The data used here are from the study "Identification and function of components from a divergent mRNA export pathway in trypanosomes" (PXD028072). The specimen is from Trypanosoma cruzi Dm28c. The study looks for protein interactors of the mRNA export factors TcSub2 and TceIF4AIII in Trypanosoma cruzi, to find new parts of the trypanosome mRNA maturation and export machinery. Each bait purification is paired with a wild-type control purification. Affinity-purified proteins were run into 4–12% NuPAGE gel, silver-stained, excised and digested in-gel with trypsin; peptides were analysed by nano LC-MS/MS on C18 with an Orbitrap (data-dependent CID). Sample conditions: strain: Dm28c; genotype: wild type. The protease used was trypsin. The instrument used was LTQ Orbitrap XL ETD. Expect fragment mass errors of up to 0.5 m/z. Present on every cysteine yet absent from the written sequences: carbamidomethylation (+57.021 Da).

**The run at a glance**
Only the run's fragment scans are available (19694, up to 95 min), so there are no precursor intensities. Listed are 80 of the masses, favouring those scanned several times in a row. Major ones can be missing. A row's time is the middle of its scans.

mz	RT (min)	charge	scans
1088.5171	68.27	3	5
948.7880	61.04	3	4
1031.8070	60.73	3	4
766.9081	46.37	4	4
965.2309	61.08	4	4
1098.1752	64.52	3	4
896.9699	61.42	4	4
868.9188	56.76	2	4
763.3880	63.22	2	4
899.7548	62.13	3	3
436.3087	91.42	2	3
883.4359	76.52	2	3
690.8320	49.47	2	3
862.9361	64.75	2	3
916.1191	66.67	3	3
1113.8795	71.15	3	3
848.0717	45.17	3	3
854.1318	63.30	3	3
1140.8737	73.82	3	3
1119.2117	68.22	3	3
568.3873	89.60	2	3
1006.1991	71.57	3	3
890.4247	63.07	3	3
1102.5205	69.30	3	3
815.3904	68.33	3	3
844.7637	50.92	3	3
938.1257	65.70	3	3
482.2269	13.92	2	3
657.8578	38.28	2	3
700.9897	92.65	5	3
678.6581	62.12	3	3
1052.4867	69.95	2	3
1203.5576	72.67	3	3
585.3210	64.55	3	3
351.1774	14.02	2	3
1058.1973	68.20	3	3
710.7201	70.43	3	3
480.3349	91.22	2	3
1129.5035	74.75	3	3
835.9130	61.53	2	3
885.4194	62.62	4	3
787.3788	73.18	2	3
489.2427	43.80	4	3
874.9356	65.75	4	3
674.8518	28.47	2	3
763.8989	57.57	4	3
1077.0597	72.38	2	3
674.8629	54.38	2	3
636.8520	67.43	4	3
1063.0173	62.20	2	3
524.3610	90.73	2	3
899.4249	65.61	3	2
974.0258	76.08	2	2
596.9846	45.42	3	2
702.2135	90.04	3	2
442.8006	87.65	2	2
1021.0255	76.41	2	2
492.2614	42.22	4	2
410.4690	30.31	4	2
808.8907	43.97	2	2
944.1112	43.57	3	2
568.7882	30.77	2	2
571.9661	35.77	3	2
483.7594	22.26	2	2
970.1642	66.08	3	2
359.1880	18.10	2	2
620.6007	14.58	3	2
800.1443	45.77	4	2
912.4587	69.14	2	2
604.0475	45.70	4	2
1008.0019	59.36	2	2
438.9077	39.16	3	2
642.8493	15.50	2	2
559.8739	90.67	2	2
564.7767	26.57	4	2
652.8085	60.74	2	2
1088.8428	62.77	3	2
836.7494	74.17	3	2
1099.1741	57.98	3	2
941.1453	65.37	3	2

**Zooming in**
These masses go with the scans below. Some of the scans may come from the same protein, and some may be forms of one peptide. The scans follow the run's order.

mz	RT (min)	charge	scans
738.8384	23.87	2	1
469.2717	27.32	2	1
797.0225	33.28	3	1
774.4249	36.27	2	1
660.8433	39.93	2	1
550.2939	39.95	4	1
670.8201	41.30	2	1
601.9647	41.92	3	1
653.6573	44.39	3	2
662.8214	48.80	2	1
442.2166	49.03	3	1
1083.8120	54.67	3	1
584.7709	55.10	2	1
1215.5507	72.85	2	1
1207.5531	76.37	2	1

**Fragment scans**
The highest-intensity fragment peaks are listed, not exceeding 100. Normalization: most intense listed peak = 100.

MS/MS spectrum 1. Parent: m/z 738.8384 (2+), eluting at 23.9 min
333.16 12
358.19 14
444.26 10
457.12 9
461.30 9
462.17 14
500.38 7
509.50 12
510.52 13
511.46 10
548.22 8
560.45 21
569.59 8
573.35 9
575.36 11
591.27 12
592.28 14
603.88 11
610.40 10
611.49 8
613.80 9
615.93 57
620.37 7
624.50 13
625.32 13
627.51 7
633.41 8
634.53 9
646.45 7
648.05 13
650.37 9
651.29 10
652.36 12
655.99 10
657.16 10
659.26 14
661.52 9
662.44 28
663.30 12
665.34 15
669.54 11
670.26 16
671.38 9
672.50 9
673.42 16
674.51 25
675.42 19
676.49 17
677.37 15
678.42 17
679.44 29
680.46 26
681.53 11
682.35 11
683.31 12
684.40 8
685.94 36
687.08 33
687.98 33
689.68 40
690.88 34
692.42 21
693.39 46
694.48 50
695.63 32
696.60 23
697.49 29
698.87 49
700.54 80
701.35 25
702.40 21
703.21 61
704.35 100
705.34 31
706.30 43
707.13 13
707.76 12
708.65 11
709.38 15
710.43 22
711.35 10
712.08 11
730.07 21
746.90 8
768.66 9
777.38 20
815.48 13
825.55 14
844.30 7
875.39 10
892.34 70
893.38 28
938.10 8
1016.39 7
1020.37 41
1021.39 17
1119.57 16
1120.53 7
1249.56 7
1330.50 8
Identified fragments:
333.16 y3
462.17 y4
591.27 y5
662.44 y6
777.38 y7
892.34 y8
1020.37 y9
1119.57 y10
560.45 y10^2
689.68 y12^2
358.19 b3
457.12 b4
700.54 b6
815.48 b7
1330.50 b12
875.39 y8-17
683.31 b6-17
730.07 p-18^2
663.30 y6 M+1
701.35 b6 M+1
893.38 y8 M+1
1021.39 y9 M+1
1120.53 y10 M+1
Likeliest peptide: VEEVKDDAEEGEK
Reliability: 0.99
From: Heat shock-like 85 kDa protein (P06660)

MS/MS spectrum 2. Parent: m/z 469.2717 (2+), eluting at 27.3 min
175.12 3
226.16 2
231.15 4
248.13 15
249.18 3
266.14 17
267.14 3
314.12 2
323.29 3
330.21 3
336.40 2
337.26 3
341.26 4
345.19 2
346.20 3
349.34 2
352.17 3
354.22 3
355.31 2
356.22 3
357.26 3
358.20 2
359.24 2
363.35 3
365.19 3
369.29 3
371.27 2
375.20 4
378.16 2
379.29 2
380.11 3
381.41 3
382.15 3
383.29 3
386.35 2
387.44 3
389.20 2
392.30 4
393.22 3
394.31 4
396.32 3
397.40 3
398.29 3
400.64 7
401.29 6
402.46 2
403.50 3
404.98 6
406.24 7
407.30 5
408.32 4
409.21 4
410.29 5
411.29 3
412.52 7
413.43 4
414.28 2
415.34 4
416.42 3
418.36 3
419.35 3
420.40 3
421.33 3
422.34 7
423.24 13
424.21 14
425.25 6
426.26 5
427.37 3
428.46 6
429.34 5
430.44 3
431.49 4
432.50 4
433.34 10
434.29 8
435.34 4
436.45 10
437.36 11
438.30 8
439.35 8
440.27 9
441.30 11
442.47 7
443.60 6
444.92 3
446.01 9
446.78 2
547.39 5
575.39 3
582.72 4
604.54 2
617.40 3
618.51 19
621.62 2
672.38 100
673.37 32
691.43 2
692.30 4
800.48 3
Identified fragments: nothing assigned
Likeliest peptide: unassigned

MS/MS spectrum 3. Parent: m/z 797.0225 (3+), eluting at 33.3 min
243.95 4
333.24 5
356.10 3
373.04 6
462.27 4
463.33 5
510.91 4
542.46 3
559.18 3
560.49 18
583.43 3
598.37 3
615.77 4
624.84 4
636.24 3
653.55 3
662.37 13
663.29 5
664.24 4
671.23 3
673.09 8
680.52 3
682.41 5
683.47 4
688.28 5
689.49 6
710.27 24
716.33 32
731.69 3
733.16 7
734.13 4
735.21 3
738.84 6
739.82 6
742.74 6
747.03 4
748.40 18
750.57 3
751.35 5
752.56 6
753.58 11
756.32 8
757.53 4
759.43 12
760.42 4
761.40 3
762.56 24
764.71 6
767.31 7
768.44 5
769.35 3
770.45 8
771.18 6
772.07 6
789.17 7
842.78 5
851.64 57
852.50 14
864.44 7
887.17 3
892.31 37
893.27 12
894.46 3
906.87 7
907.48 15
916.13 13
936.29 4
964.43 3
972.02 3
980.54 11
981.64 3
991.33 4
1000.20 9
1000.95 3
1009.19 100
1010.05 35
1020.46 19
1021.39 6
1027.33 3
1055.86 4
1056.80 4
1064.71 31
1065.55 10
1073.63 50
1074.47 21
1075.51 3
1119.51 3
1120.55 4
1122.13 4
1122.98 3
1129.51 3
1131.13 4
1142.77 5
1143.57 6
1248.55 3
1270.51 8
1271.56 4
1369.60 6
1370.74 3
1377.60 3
Compared with scan 1, this peptide measures about 912.38 Da heavier. The peaks in common include scan 1's y3, y4, y6, y8, y9, y10, y10^2 and y12^2. Shifted by that mass: that scan's b3 to 1270.51 (b11 here), b4 to 1369.60 (b12 here).
Identified fragments:
333.24 y3
462.27 y4
662.37 y6
892.31 y8
1020.46 y9
1119.51 y10
560.49 y10^2
1248.55 y11
624.84 y11^2
1377.60 y12
689.49 y12^2
738.84 y13^2
851.64 y15^2
916.13 y16^2
980.54 y17^2
1009.19 y18^2
1073.63 y19^2
716.33 y19^3
243.95 b2
373.04 b3
559.18 b5
688.28 b6
1270.51 b11
1369.60 b12
964.43 b17^2
748.40 b20^3
1000.20 y18-18^2
1064.71 y19-18^2
767.31 b7-18
759.43 y7-18 or y20^3
663.29 y6 M+1
893.27 y8 M+1
1021.39 y9 M+1
1271.56 b11 M+1
1370.74 b12 M+1
Likeliest peptide: NEEGEEPKVEEVKDDAEEGEK
Reliability: 0.99
From: Heat shock-like 85 kDa protein (P06660)

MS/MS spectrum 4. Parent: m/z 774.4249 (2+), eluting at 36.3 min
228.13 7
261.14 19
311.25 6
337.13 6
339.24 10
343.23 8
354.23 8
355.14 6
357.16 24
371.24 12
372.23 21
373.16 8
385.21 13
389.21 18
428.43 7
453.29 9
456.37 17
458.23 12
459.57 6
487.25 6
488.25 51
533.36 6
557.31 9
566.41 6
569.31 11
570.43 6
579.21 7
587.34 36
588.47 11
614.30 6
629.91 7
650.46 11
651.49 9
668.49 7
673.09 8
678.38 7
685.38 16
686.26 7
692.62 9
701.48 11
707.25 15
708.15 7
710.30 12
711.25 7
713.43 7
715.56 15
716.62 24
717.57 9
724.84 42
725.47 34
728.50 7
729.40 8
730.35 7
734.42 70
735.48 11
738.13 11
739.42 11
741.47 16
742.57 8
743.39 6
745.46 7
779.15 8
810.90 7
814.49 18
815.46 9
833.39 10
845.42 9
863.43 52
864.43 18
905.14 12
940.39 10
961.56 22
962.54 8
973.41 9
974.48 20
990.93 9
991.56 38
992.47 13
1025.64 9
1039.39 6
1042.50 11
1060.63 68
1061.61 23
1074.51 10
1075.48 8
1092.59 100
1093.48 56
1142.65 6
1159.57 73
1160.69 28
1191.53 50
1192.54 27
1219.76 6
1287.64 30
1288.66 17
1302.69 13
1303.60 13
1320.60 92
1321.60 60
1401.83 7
Identified fragments:
261.14 y2
389.21 y3
488.25 y4
587.34 y5
734.42 y6
863.43 y7
991.56 y8
1092.59 y9
1191.53 y10
1320.60 y11
724.84 y12^2
228.13 b2
357.16 b3
456.37 b4
557.31 b5
685.38 b6
343.23 b6^2
814.49 b7
961.56 b8
1060.63 b9
1159.57 b10
1287.64 b11
1401.83 b12
701.48 b12^2
371.24 y3-18
372.23 y3-17
569.31 y5-18
845.42 y7-18
974.48 y8-17
487.25 y8-18^2
1074.51 y9-18
1302.69 y11-18
339.24 b3-18
668.49 b6-17
1042.50 b9-18
1142.65 b10-17
588.47 y5 M+1
686.26 b6 M+1
735.48 y6 M+1
815.46 b7 M+1
864.43 y7 M+1
962.54 b8 M+1
992.47 y8 M+1
1061.61 b9 M+1
1075.48 y9-18 M+1
1093.48 y9 M+1
1160.69 b10 M+1
1192.54 y10 M+1
1288.66 b11 M+1
1321.60 y11 M+1
Likeliest peptide: VKEVTQEFVVQNK
Reliability: 0.99
From: Heat shock-like 85 kDa protein (P06660)

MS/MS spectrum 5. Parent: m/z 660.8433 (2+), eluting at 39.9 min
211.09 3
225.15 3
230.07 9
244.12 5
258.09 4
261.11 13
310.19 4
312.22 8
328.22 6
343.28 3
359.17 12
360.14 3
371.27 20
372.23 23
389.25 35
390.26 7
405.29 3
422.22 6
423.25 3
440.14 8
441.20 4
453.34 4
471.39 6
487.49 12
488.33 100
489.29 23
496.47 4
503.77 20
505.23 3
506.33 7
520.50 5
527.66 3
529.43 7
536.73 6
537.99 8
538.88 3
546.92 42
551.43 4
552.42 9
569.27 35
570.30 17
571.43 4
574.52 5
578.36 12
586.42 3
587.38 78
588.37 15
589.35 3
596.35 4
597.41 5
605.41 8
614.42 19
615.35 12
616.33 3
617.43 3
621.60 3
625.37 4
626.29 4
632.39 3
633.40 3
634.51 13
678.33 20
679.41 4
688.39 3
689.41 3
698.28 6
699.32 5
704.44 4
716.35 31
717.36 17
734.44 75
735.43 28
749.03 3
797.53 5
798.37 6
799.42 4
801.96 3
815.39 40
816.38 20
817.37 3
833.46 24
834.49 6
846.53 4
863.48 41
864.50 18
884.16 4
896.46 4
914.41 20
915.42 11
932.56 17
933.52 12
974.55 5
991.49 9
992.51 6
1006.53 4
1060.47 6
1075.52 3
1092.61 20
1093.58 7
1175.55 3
Compared with scan 4, this peptide measures about 227.16 Da lighter. Recurring here: that scan's y2, y3, y4, y5, y6, y7, y8 and y9. Moved by the same mass: that scan's b9 to 833.46 (b7 here), b10 to 932.56 (b8 here).
Identified fragments:
261.11 y2
389.25 y3
488.33 y4
587.38 y5
734.44 y6
863.48 y7
991.49 y8
1092.61 y9
546.92 y9^2
833.46 b7
932.56 b8
244.12 y2-17
371.27 y3-18
372.23 y3-17
471.39 y4-17
846.53 y7-17
974.55 y8-17
487.49 y8-18^2
537.99 y9-18^2
211.09 b2-18
312.22 b3-18
569.27 b5-18
716.35 b6-18
815.39 b7-18
914.41 b8-18
390.26 y3 M+1
489.29 y4 M+1
588.37 y5 M+1
735.43 y6 M+1
834.49 b7 M+1
864.50 y7 M+1
915.42 b8-18 M+1
933.52 b8 M+1
992.51 y8 M+1
1093.58 y9 M+1
Likeliest peptide: EVTQEFVVQNK
Reliability: 0.99
From: Heat shock-like 85 kDa protein (P06660)

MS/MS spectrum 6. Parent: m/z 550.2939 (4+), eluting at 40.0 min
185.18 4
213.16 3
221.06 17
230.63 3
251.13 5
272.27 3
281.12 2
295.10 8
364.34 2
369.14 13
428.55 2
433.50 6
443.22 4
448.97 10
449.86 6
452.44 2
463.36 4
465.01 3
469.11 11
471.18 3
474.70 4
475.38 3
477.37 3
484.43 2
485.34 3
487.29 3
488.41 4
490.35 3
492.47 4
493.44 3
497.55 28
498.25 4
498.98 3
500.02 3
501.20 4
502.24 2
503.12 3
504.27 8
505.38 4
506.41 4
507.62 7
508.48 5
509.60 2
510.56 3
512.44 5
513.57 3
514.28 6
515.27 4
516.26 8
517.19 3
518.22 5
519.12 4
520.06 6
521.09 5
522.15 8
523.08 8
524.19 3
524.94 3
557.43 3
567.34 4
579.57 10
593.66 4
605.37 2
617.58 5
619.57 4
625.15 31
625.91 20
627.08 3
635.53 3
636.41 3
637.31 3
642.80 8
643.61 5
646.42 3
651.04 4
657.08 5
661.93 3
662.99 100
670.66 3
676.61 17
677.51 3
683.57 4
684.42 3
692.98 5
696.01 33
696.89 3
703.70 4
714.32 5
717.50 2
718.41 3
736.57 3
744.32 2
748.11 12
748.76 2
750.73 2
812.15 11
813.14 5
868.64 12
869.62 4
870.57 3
Identified fragments:
295.10 y4^2
748.11 y11^2
812.15 y12^2
868.64 y13^2
579.57 y13^3
625.15 y14^3
662.99 y15^3
696.01 y16^3
213.16 b2
463.36 b4
676.61 a6
Likeliest peptide: IVLHLKEDQQEYLEERR
Reliability: 0.99
From: Heat shock-like 85 kDa protein (P06660)

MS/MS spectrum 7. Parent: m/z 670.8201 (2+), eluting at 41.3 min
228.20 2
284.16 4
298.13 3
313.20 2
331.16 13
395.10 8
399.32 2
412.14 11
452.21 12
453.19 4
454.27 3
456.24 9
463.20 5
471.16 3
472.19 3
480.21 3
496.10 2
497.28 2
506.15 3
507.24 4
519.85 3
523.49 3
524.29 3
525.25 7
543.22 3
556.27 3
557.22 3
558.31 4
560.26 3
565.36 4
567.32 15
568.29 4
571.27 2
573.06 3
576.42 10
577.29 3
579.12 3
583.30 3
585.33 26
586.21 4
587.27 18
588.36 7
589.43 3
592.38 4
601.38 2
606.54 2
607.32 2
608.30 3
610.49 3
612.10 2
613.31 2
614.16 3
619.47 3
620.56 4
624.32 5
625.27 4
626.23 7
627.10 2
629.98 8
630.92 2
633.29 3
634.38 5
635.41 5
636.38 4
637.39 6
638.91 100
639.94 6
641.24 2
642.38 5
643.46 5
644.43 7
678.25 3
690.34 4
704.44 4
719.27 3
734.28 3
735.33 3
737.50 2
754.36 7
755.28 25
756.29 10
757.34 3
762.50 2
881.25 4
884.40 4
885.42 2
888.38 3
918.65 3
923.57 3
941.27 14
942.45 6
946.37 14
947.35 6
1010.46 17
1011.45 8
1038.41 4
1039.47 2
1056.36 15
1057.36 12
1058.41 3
Identified fragments:
331.16 y3
607.32 y5
754.36 y6
228.20 b2
472.19 b4
587.27 b5
734.28 b6
1010.46 b8
588.36 b5 M+1
1011.45 b8 M+1
Likeliest peptide: RAPFDM(ox)FEPSK
Reliability: 0.90
From: Heat shock-like 85 kDa protein (P06660)

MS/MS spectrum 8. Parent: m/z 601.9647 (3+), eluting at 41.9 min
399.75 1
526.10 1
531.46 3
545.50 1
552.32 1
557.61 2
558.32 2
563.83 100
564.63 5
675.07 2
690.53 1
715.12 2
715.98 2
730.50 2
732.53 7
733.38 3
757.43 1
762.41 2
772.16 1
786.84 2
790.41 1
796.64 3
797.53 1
Identified fragments:
675.07 y11^2
732.53 y12^2
796.64 y13^2
531.46 y13^3
563.83 y14^3
Likeliest peptide: DPKDVTKEEYAAFYK
Reliability: 0.90
From: Heat shock-like 85 kDa protein (P06660)

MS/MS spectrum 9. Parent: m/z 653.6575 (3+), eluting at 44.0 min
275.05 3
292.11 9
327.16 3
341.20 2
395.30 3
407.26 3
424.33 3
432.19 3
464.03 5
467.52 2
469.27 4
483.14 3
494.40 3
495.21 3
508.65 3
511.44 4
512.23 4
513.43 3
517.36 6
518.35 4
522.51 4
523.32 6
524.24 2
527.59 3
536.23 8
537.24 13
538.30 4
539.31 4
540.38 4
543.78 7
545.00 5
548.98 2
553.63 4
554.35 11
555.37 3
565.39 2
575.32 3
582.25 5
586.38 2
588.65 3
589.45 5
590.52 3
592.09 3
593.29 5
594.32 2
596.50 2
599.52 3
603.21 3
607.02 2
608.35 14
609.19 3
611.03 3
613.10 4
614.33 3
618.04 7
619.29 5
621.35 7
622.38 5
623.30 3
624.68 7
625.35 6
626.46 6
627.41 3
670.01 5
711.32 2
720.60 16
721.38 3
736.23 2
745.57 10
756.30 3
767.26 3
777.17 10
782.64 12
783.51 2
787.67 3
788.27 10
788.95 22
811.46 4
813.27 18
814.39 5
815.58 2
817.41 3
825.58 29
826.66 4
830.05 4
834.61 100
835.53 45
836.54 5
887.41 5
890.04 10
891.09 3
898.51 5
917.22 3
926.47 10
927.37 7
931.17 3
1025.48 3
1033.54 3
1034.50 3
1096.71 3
Identified fragments:
512.23 y4
756.30 y6
813.27 y7
926.47 y8
1025.48 y9
720.60 y13^2
777.17 y14^2
834.61 y15^2
292.11 b2
621.35 b5
1033.54 b9
825.58 y15-18^2
814.39 y7 M+1
927.37 y8 M+1
Likeliest peptide: YQS(fo)LTNQAVLGDESHLR
Reliability: 0.85
From: Heat shock-like 85 kDa protein (P06660)

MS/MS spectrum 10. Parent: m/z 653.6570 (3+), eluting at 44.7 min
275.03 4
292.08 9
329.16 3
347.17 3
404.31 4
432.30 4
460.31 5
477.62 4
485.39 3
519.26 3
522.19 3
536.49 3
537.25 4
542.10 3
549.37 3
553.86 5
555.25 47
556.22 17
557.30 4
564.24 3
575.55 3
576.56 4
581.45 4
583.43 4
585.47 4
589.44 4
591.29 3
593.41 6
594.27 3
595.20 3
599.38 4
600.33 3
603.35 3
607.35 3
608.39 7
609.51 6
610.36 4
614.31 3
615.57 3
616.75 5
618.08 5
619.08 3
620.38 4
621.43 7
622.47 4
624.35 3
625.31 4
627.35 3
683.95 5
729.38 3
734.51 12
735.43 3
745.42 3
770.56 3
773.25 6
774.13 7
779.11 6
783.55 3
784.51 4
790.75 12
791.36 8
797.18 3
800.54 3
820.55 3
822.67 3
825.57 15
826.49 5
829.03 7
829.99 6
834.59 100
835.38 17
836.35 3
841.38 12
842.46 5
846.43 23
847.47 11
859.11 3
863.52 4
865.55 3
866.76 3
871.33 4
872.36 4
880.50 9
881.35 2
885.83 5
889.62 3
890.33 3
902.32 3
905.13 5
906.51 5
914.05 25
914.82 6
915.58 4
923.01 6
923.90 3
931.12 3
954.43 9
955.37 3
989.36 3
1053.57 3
Identified fragments:
841.38 y7
954.43 y8
1053.57 y9
734.51 y13^2
790.75 y14^2
834.59 y15^2
292.08 b2
906.51 b8
825.57 y15-18^2
842.46 y7 M+1
955.37 y8 M+1
Likeliest peptide: YQSLTNQAVLGDES(fo)HLR
Reliability: 0.80
From: Heat shock-like 85 kDa protein (P06660), if the peptide is right

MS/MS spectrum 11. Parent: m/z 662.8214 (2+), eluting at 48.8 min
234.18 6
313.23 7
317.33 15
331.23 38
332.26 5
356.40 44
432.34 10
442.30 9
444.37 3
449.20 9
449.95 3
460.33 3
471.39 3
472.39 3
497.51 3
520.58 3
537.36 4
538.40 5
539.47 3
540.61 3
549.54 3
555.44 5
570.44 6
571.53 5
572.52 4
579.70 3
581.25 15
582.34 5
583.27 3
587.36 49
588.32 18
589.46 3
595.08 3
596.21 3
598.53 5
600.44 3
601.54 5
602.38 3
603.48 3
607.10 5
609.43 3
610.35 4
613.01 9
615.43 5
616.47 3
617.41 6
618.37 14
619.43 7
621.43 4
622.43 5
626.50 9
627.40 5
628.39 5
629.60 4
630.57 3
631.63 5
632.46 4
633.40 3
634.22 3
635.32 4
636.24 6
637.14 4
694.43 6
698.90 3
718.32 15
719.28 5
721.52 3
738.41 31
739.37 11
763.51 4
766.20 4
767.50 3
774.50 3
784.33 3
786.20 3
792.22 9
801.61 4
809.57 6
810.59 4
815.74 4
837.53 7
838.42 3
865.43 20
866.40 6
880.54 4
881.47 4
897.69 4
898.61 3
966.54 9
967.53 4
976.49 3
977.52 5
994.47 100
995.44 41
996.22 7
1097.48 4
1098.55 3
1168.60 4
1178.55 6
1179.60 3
Compared with scan 7, the neutral mass is about 16.00 Da lighter. Recurring here: scan 7's b4, b5 and y3. Moved by the same mass: scan 7's b6 to 718.32, b8 to 994.47, y6 to 738.41.
Identified fragments:
234.18 y2
331.23 y3
460.33 y4
738.41 y6
1097.48 y9
1168.60 y10
472.39 b4
587.36 b5
718.32 b6
865.43 b7
994.47 b8
1178.55 b10
313.23 y3-18
442.30 y4-18
976.49 b8-18
977.52 b8-17
444.37 a4
966.54 a8
588.32 b5 M+1
719.28 b6 M+1
739.37 y6 M+1
866.40 b7 M+1
995.44 b8 M+1
1098.55 y9 M+1
1179.60 b10 M+1
Likeliest peptide: RAPFDMFEPSK
Reliability: 0.99
From: Heat shock-like 85 kDa protein (P06660)

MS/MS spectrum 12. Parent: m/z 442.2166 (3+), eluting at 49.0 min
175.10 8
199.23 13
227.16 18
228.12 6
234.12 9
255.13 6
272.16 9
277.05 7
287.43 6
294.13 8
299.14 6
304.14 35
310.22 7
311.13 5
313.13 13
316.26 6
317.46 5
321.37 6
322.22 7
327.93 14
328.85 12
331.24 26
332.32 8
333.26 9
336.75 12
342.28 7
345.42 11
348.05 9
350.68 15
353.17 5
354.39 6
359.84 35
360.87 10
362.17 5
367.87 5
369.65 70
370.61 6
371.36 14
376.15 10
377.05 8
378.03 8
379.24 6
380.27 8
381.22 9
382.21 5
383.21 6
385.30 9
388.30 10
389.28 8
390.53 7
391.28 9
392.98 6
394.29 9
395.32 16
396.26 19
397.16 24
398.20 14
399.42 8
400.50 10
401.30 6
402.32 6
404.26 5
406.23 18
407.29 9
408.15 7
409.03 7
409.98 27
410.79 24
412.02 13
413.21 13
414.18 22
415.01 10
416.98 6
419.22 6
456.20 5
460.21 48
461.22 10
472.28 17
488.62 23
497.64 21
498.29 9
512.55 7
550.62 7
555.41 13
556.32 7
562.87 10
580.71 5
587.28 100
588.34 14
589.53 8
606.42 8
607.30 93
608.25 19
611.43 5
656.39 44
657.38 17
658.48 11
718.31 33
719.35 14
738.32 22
Same neutral mass as scan 11, at another charge and at about the same time. The peaks in common include scan 11's b4, b5, b6, y2, y3, y4 and y6.
Identified fragments:
234.12 y2
331.24 y3
460.21 y4
607.30 y5
304.14 y5^2
738.32 y6
369.65 y6^2
472.28 b4
587.28 b5
294.13 b5^2
718.31 b6
359.84 b6^2
497.64 b8^2
313.13 y3-18
461.22 y4 M+1
588.34 b5 M+1
608.25 y5 M+1
719.35 b6 M+1
Likeliest peptide: RAPFDMFEPSK
Reliability: 0.99
From: Heat shock-like 85 kDa protein (P06660)

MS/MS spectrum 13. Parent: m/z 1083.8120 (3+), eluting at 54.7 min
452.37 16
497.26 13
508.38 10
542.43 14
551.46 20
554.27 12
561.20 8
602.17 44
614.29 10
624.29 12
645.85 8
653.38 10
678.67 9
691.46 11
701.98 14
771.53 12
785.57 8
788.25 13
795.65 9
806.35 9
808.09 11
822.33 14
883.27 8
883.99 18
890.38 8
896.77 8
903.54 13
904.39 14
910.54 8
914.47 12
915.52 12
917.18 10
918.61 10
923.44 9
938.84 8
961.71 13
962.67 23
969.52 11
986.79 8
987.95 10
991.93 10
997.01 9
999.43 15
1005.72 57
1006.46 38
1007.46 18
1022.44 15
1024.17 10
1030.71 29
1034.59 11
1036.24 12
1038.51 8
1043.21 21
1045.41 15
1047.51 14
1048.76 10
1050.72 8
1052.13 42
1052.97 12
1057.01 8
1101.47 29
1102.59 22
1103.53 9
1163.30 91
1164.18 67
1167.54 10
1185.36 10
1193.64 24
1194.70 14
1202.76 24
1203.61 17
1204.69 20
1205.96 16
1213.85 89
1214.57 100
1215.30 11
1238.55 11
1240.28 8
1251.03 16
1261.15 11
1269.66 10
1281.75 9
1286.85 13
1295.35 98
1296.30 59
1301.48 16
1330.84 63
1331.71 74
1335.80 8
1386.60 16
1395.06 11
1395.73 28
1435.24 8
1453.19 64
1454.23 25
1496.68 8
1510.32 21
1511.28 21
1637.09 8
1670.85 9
Identified fragments:
691.46 y5
806.35 y6
903.54 y7
452.37 y7^2
1101.47 y9
1202.76 y10
602.17 y10^2
1301.48 y11
701.98 y12^2
883.27 y16^2
918.61 y17^2
1005.72 y19^2
1163.30 y21^2
1213.85 y22^2
1295.35 y23^2
1330.84 y24^2
1395.06 y25^2
1510.32 y27^2
822.33 b7
1238.55 b10
923.44 b8 or b17^2
1102.59 y9 M+1
1203.61 y10 M+1
Likeliest peptide: NNDDEAYTWESSAGGTFTVTPTPDCDLKR picked at isotope +2
Reliability: 0.99
From: Heat shock-like 85 kDa protein (P06660)

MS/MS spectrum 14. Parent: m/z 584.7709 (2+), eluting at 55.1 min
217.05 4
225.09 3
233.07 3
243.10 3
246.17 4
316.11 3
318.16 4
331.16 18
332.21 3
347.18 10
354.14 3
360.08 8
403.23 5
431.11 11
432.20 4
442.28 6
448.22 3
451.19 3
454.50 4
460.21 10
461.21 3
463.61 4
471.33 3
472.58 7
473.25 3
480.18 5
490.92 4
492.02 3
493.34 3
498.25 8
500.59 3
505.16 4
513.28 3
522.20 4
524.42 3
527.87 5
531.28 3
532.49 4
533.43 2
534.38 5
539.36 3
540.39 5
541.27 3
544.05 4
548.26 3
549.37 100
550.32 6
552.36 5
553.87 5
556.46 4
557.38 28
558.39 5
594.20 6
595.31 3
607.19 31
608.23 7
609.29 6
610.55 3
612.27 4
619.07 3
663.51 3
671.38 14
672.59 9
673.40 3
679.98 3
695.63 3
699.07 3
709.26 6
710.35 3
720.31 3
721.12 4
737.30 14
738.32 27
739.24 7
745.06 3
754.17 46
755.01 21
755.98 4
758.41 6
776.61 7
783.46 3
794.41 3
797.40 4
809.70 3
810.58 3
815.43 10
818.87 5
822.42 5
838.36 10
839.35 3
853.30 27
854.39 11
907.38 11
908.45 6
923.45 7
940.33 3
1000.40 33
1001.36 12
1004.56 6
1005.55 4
Relative to scan 12, this peptide measures about 156.10 Da lighter. Recurring here: scan 12's y3, y4, y5 and y6. Shifted by that mass: that scan's b4 to 316.11 (b3 here), b5 to 431.11 (b4 here).
Identified fragments:
331.16 y3
460.21 y4
607.19 y5
738.32 y6
853.30 y7
1000.40 y8
549.37 y9^2
316.11 b3
431.11 b4
709.26 b6
838.36 b7
217.05 y2-17
720.31 y6-18
403.23 a4
907.38 a8
432.20 b4 M+1
461.21 y4 M+1
608.23 y5 M+1
710.35 b6 M+1
739.24 y6 M+1
839.35 b7 M+1
854.39 y7 M+1
1001.36 y8 M+1
Likeliest peptide: APFDMFEPSK
Reliability: 0.99
From: Heat shock-like 85 kDa protein (P06660)

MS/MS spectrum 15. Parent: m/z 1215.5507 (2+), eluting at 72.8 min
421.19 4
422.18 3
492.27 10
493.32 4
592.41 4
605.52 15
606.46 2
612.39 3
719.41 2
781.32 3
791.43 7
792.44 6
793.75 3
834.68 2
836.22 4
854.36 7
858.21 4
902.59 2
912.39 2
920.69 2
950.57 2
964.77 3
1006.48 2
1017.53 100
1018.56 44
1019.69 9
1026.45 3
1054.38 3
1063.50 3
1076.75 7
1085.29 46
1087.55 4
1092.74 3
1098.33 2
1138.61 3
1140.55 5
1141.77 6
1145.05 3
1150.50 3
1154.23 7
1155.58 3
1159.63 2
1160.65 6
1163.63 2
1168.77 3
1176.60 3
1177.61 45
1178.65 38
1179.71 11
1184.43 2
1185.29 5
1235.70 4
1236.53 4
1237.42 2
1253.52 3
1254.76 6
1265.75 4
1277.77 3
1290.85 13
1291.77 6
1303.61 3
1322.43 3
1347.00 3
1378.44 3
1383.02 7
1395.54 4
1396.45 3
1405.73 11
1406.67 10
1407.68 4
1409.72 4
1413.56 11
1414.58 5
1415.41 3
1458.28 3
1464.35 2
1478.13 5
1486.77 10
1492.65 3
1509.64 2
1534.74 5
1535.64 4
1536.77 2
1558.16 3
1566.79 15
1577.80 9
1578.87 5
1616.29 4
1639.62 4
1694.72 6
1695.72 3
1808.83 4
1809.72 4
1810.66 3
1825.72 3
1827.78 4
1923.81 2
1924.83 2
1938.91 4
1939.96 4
Identified fragments:
421.19 y3
492.27 y4
605.52 y5
791.43 y6
1017.53 y8
1177.61 y9
1290.85 y10
1405.73 y11
1534.74 y12
1694.72 y13
1808.83 y14
1923.81 y15
1140.55 b9
1253.52 b10
1413.56 b11
1639.62 b13
1825.72 b14
1938.91 b15
902.59 y7-18
1159.63 y9-18
1160.65 y9-17
719.41 b6-17
1395.54 b11-18
1492.65 b12-18
493.32 y4 M+1
606.46 y5 M+1
1018.56 y8 M+1
1178.65 y9 M+1
1291.77 y10 M+1
1406.67 y11 M+1
1414.58 b11 M+1
1535.64 y12 M+1
1695.72 y13 M+1
1809.72 y14 M+1
1924.83 y15 M+1
1939.96 b15 M+1
Likeliest peptide: VFIM(ox)DNCEDLCPEWLAFVR
Reliability: 0.99
From: Heat shock-like 85 kDa protein (P06660)

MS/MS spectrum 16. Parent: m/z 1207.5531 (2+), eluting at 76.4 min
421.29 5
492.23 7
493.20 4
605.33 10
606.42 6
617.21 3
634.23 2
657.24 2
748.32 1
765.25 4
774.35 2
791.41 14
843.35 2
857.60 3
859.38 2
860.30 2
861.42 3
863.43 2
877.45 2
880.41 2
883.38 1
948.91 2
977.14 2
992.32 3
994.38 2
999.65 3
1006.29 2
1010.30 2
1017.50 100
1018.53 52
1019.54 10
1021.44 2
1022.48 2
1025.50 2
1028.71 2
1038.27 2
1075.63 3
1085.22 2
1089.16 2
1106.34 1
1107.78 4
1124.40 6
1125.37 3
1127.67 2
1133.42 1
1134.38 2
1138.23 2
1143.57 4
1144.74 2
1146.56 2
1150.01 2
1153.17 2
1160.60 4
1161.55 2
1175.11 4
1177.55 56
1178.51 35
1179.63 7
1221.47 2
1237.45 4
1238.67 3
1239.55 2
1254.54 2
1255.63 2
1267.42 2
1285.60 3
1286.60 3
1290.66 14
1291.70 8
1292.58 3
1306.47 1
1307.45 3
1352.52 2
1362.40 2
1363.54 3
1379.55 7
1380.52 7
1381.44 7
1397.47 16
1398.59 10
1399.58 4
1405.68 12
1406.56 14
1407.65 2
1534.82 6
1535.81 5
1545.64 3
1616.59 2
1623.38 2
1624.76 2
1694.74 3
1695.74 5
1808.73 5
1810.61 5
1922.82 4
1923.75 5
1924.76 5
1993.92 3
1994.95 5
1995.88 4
Against scan 15, this peptide measures about 16.00 Da lighter. The peaks in common include scan 15's y8, y9, y10, y11, y12, y13, y14 and y15. Shifted by that mass: scan 15's b9 to 1124.40, b10 to 1237.45, b11 to 1397.47, b15 to 1922.82.
Identified fragments:
421.29 y3
492.23 y4
605.33 y5
791.41 y6
1017.50 y8
1177.55 y9
1290.66 y10
1405.68 y11
1534.82 y12
1694.74 y13
1808.73 y14
1923.75 y15
1124.40 b9
1237.45 b10
1397.47 b11
1922.82 b15
1993.92 b16
774.35 y6-17
1160.60 y9-17
863.43 b7-17
992.32 b8-17
1106.34 b9-18
1379.55 b11-18
1380.52 b11-17
1018.53 y8 M+1
1125.37 b9 M+1
1161.55 y9-17 M+1
1178.51 y9 M+1
1291.70 y10 M+1
1381.44 b11-17 M+1
1398.59 b11 M+1
1535.81 y12 M+1
1924.76 y15 M+1
1994.95 b16 M+1
Likeliest peptide: VFIMDNCEDLCPEWLAFVR
Reliability: 0.99
From: Heat shock-like 85 kDa protein (P06660)

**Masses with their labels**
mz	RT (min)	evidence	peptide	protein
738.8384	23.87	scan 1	VEEVKDDAEEGEK	Heat shock-like 85 kDa protein (P06660)
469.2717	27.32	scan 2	no label	-
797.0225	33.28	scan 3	NEEGEEPKVEEVKDDAEEGEK	Heat shock-like 85 kDa protein (P06660)
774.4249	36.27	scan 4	VKEVTQEFVVQNK	Heat shock-like 85 kDa protein (P06660)
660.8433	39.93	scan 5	EVTQEFVVQNK	Heat shock-like 85 kDa protein (P06660)
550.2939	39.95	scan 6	IVLHLKEDQQEYLEERR	Heat shock-like 85 kDa protein (P06660)
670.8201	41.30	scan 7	RAPFDM(ox)FEPSK	Heat shock-like 85 kDa protein (P06660)
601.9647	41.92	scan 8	DPKDVTKEEYAAFYK	Heat shock-like 85 kDa protein (P06660)
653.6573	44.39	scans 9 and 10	YQS(fo)LTNQAVLGDESHLR	Heat shock-like 85 kDa protein (P06660)
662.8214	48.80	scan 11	RAPFDMFEPSK	Heat shock-like 85 kDa protein (P06660)
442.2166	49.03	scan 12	RAPFDMFEPSK	Heat shock-like 85 kDa protein (P06660)
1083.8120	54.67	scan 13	NNDDEAYTWESSAGGTFTVTPTPDCDLKR picked at isotope +2	Heat shock-like 85 kDa protein (P06660)
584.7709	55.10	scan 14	APFDMFEPSK	Heat shock-like 85 kDa protein (P06660)
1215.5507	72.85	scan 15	VFIM(ox)DNCEDLCPEWLAFVR	Heat shock-like 85 kDa protein (P06660)
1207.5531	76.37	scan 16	VFIMDNCEDLCPEWLAFVR	Heat shock-like 85 kDa protein (P06660)

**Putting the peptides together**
- Scans 1, 3, 4, 5, 6, 7, 8, 9, 11, 12, 13, 14, 15 and 16: 11 peptides of Heat shock-like 85 kDa protein (P06660). These scans cover residues 46-62, 139-167, 171-187, 228-248, 255-267, 275-289, 321-331 and 343-361 of its 704 residues. Scan 10 may belong here too.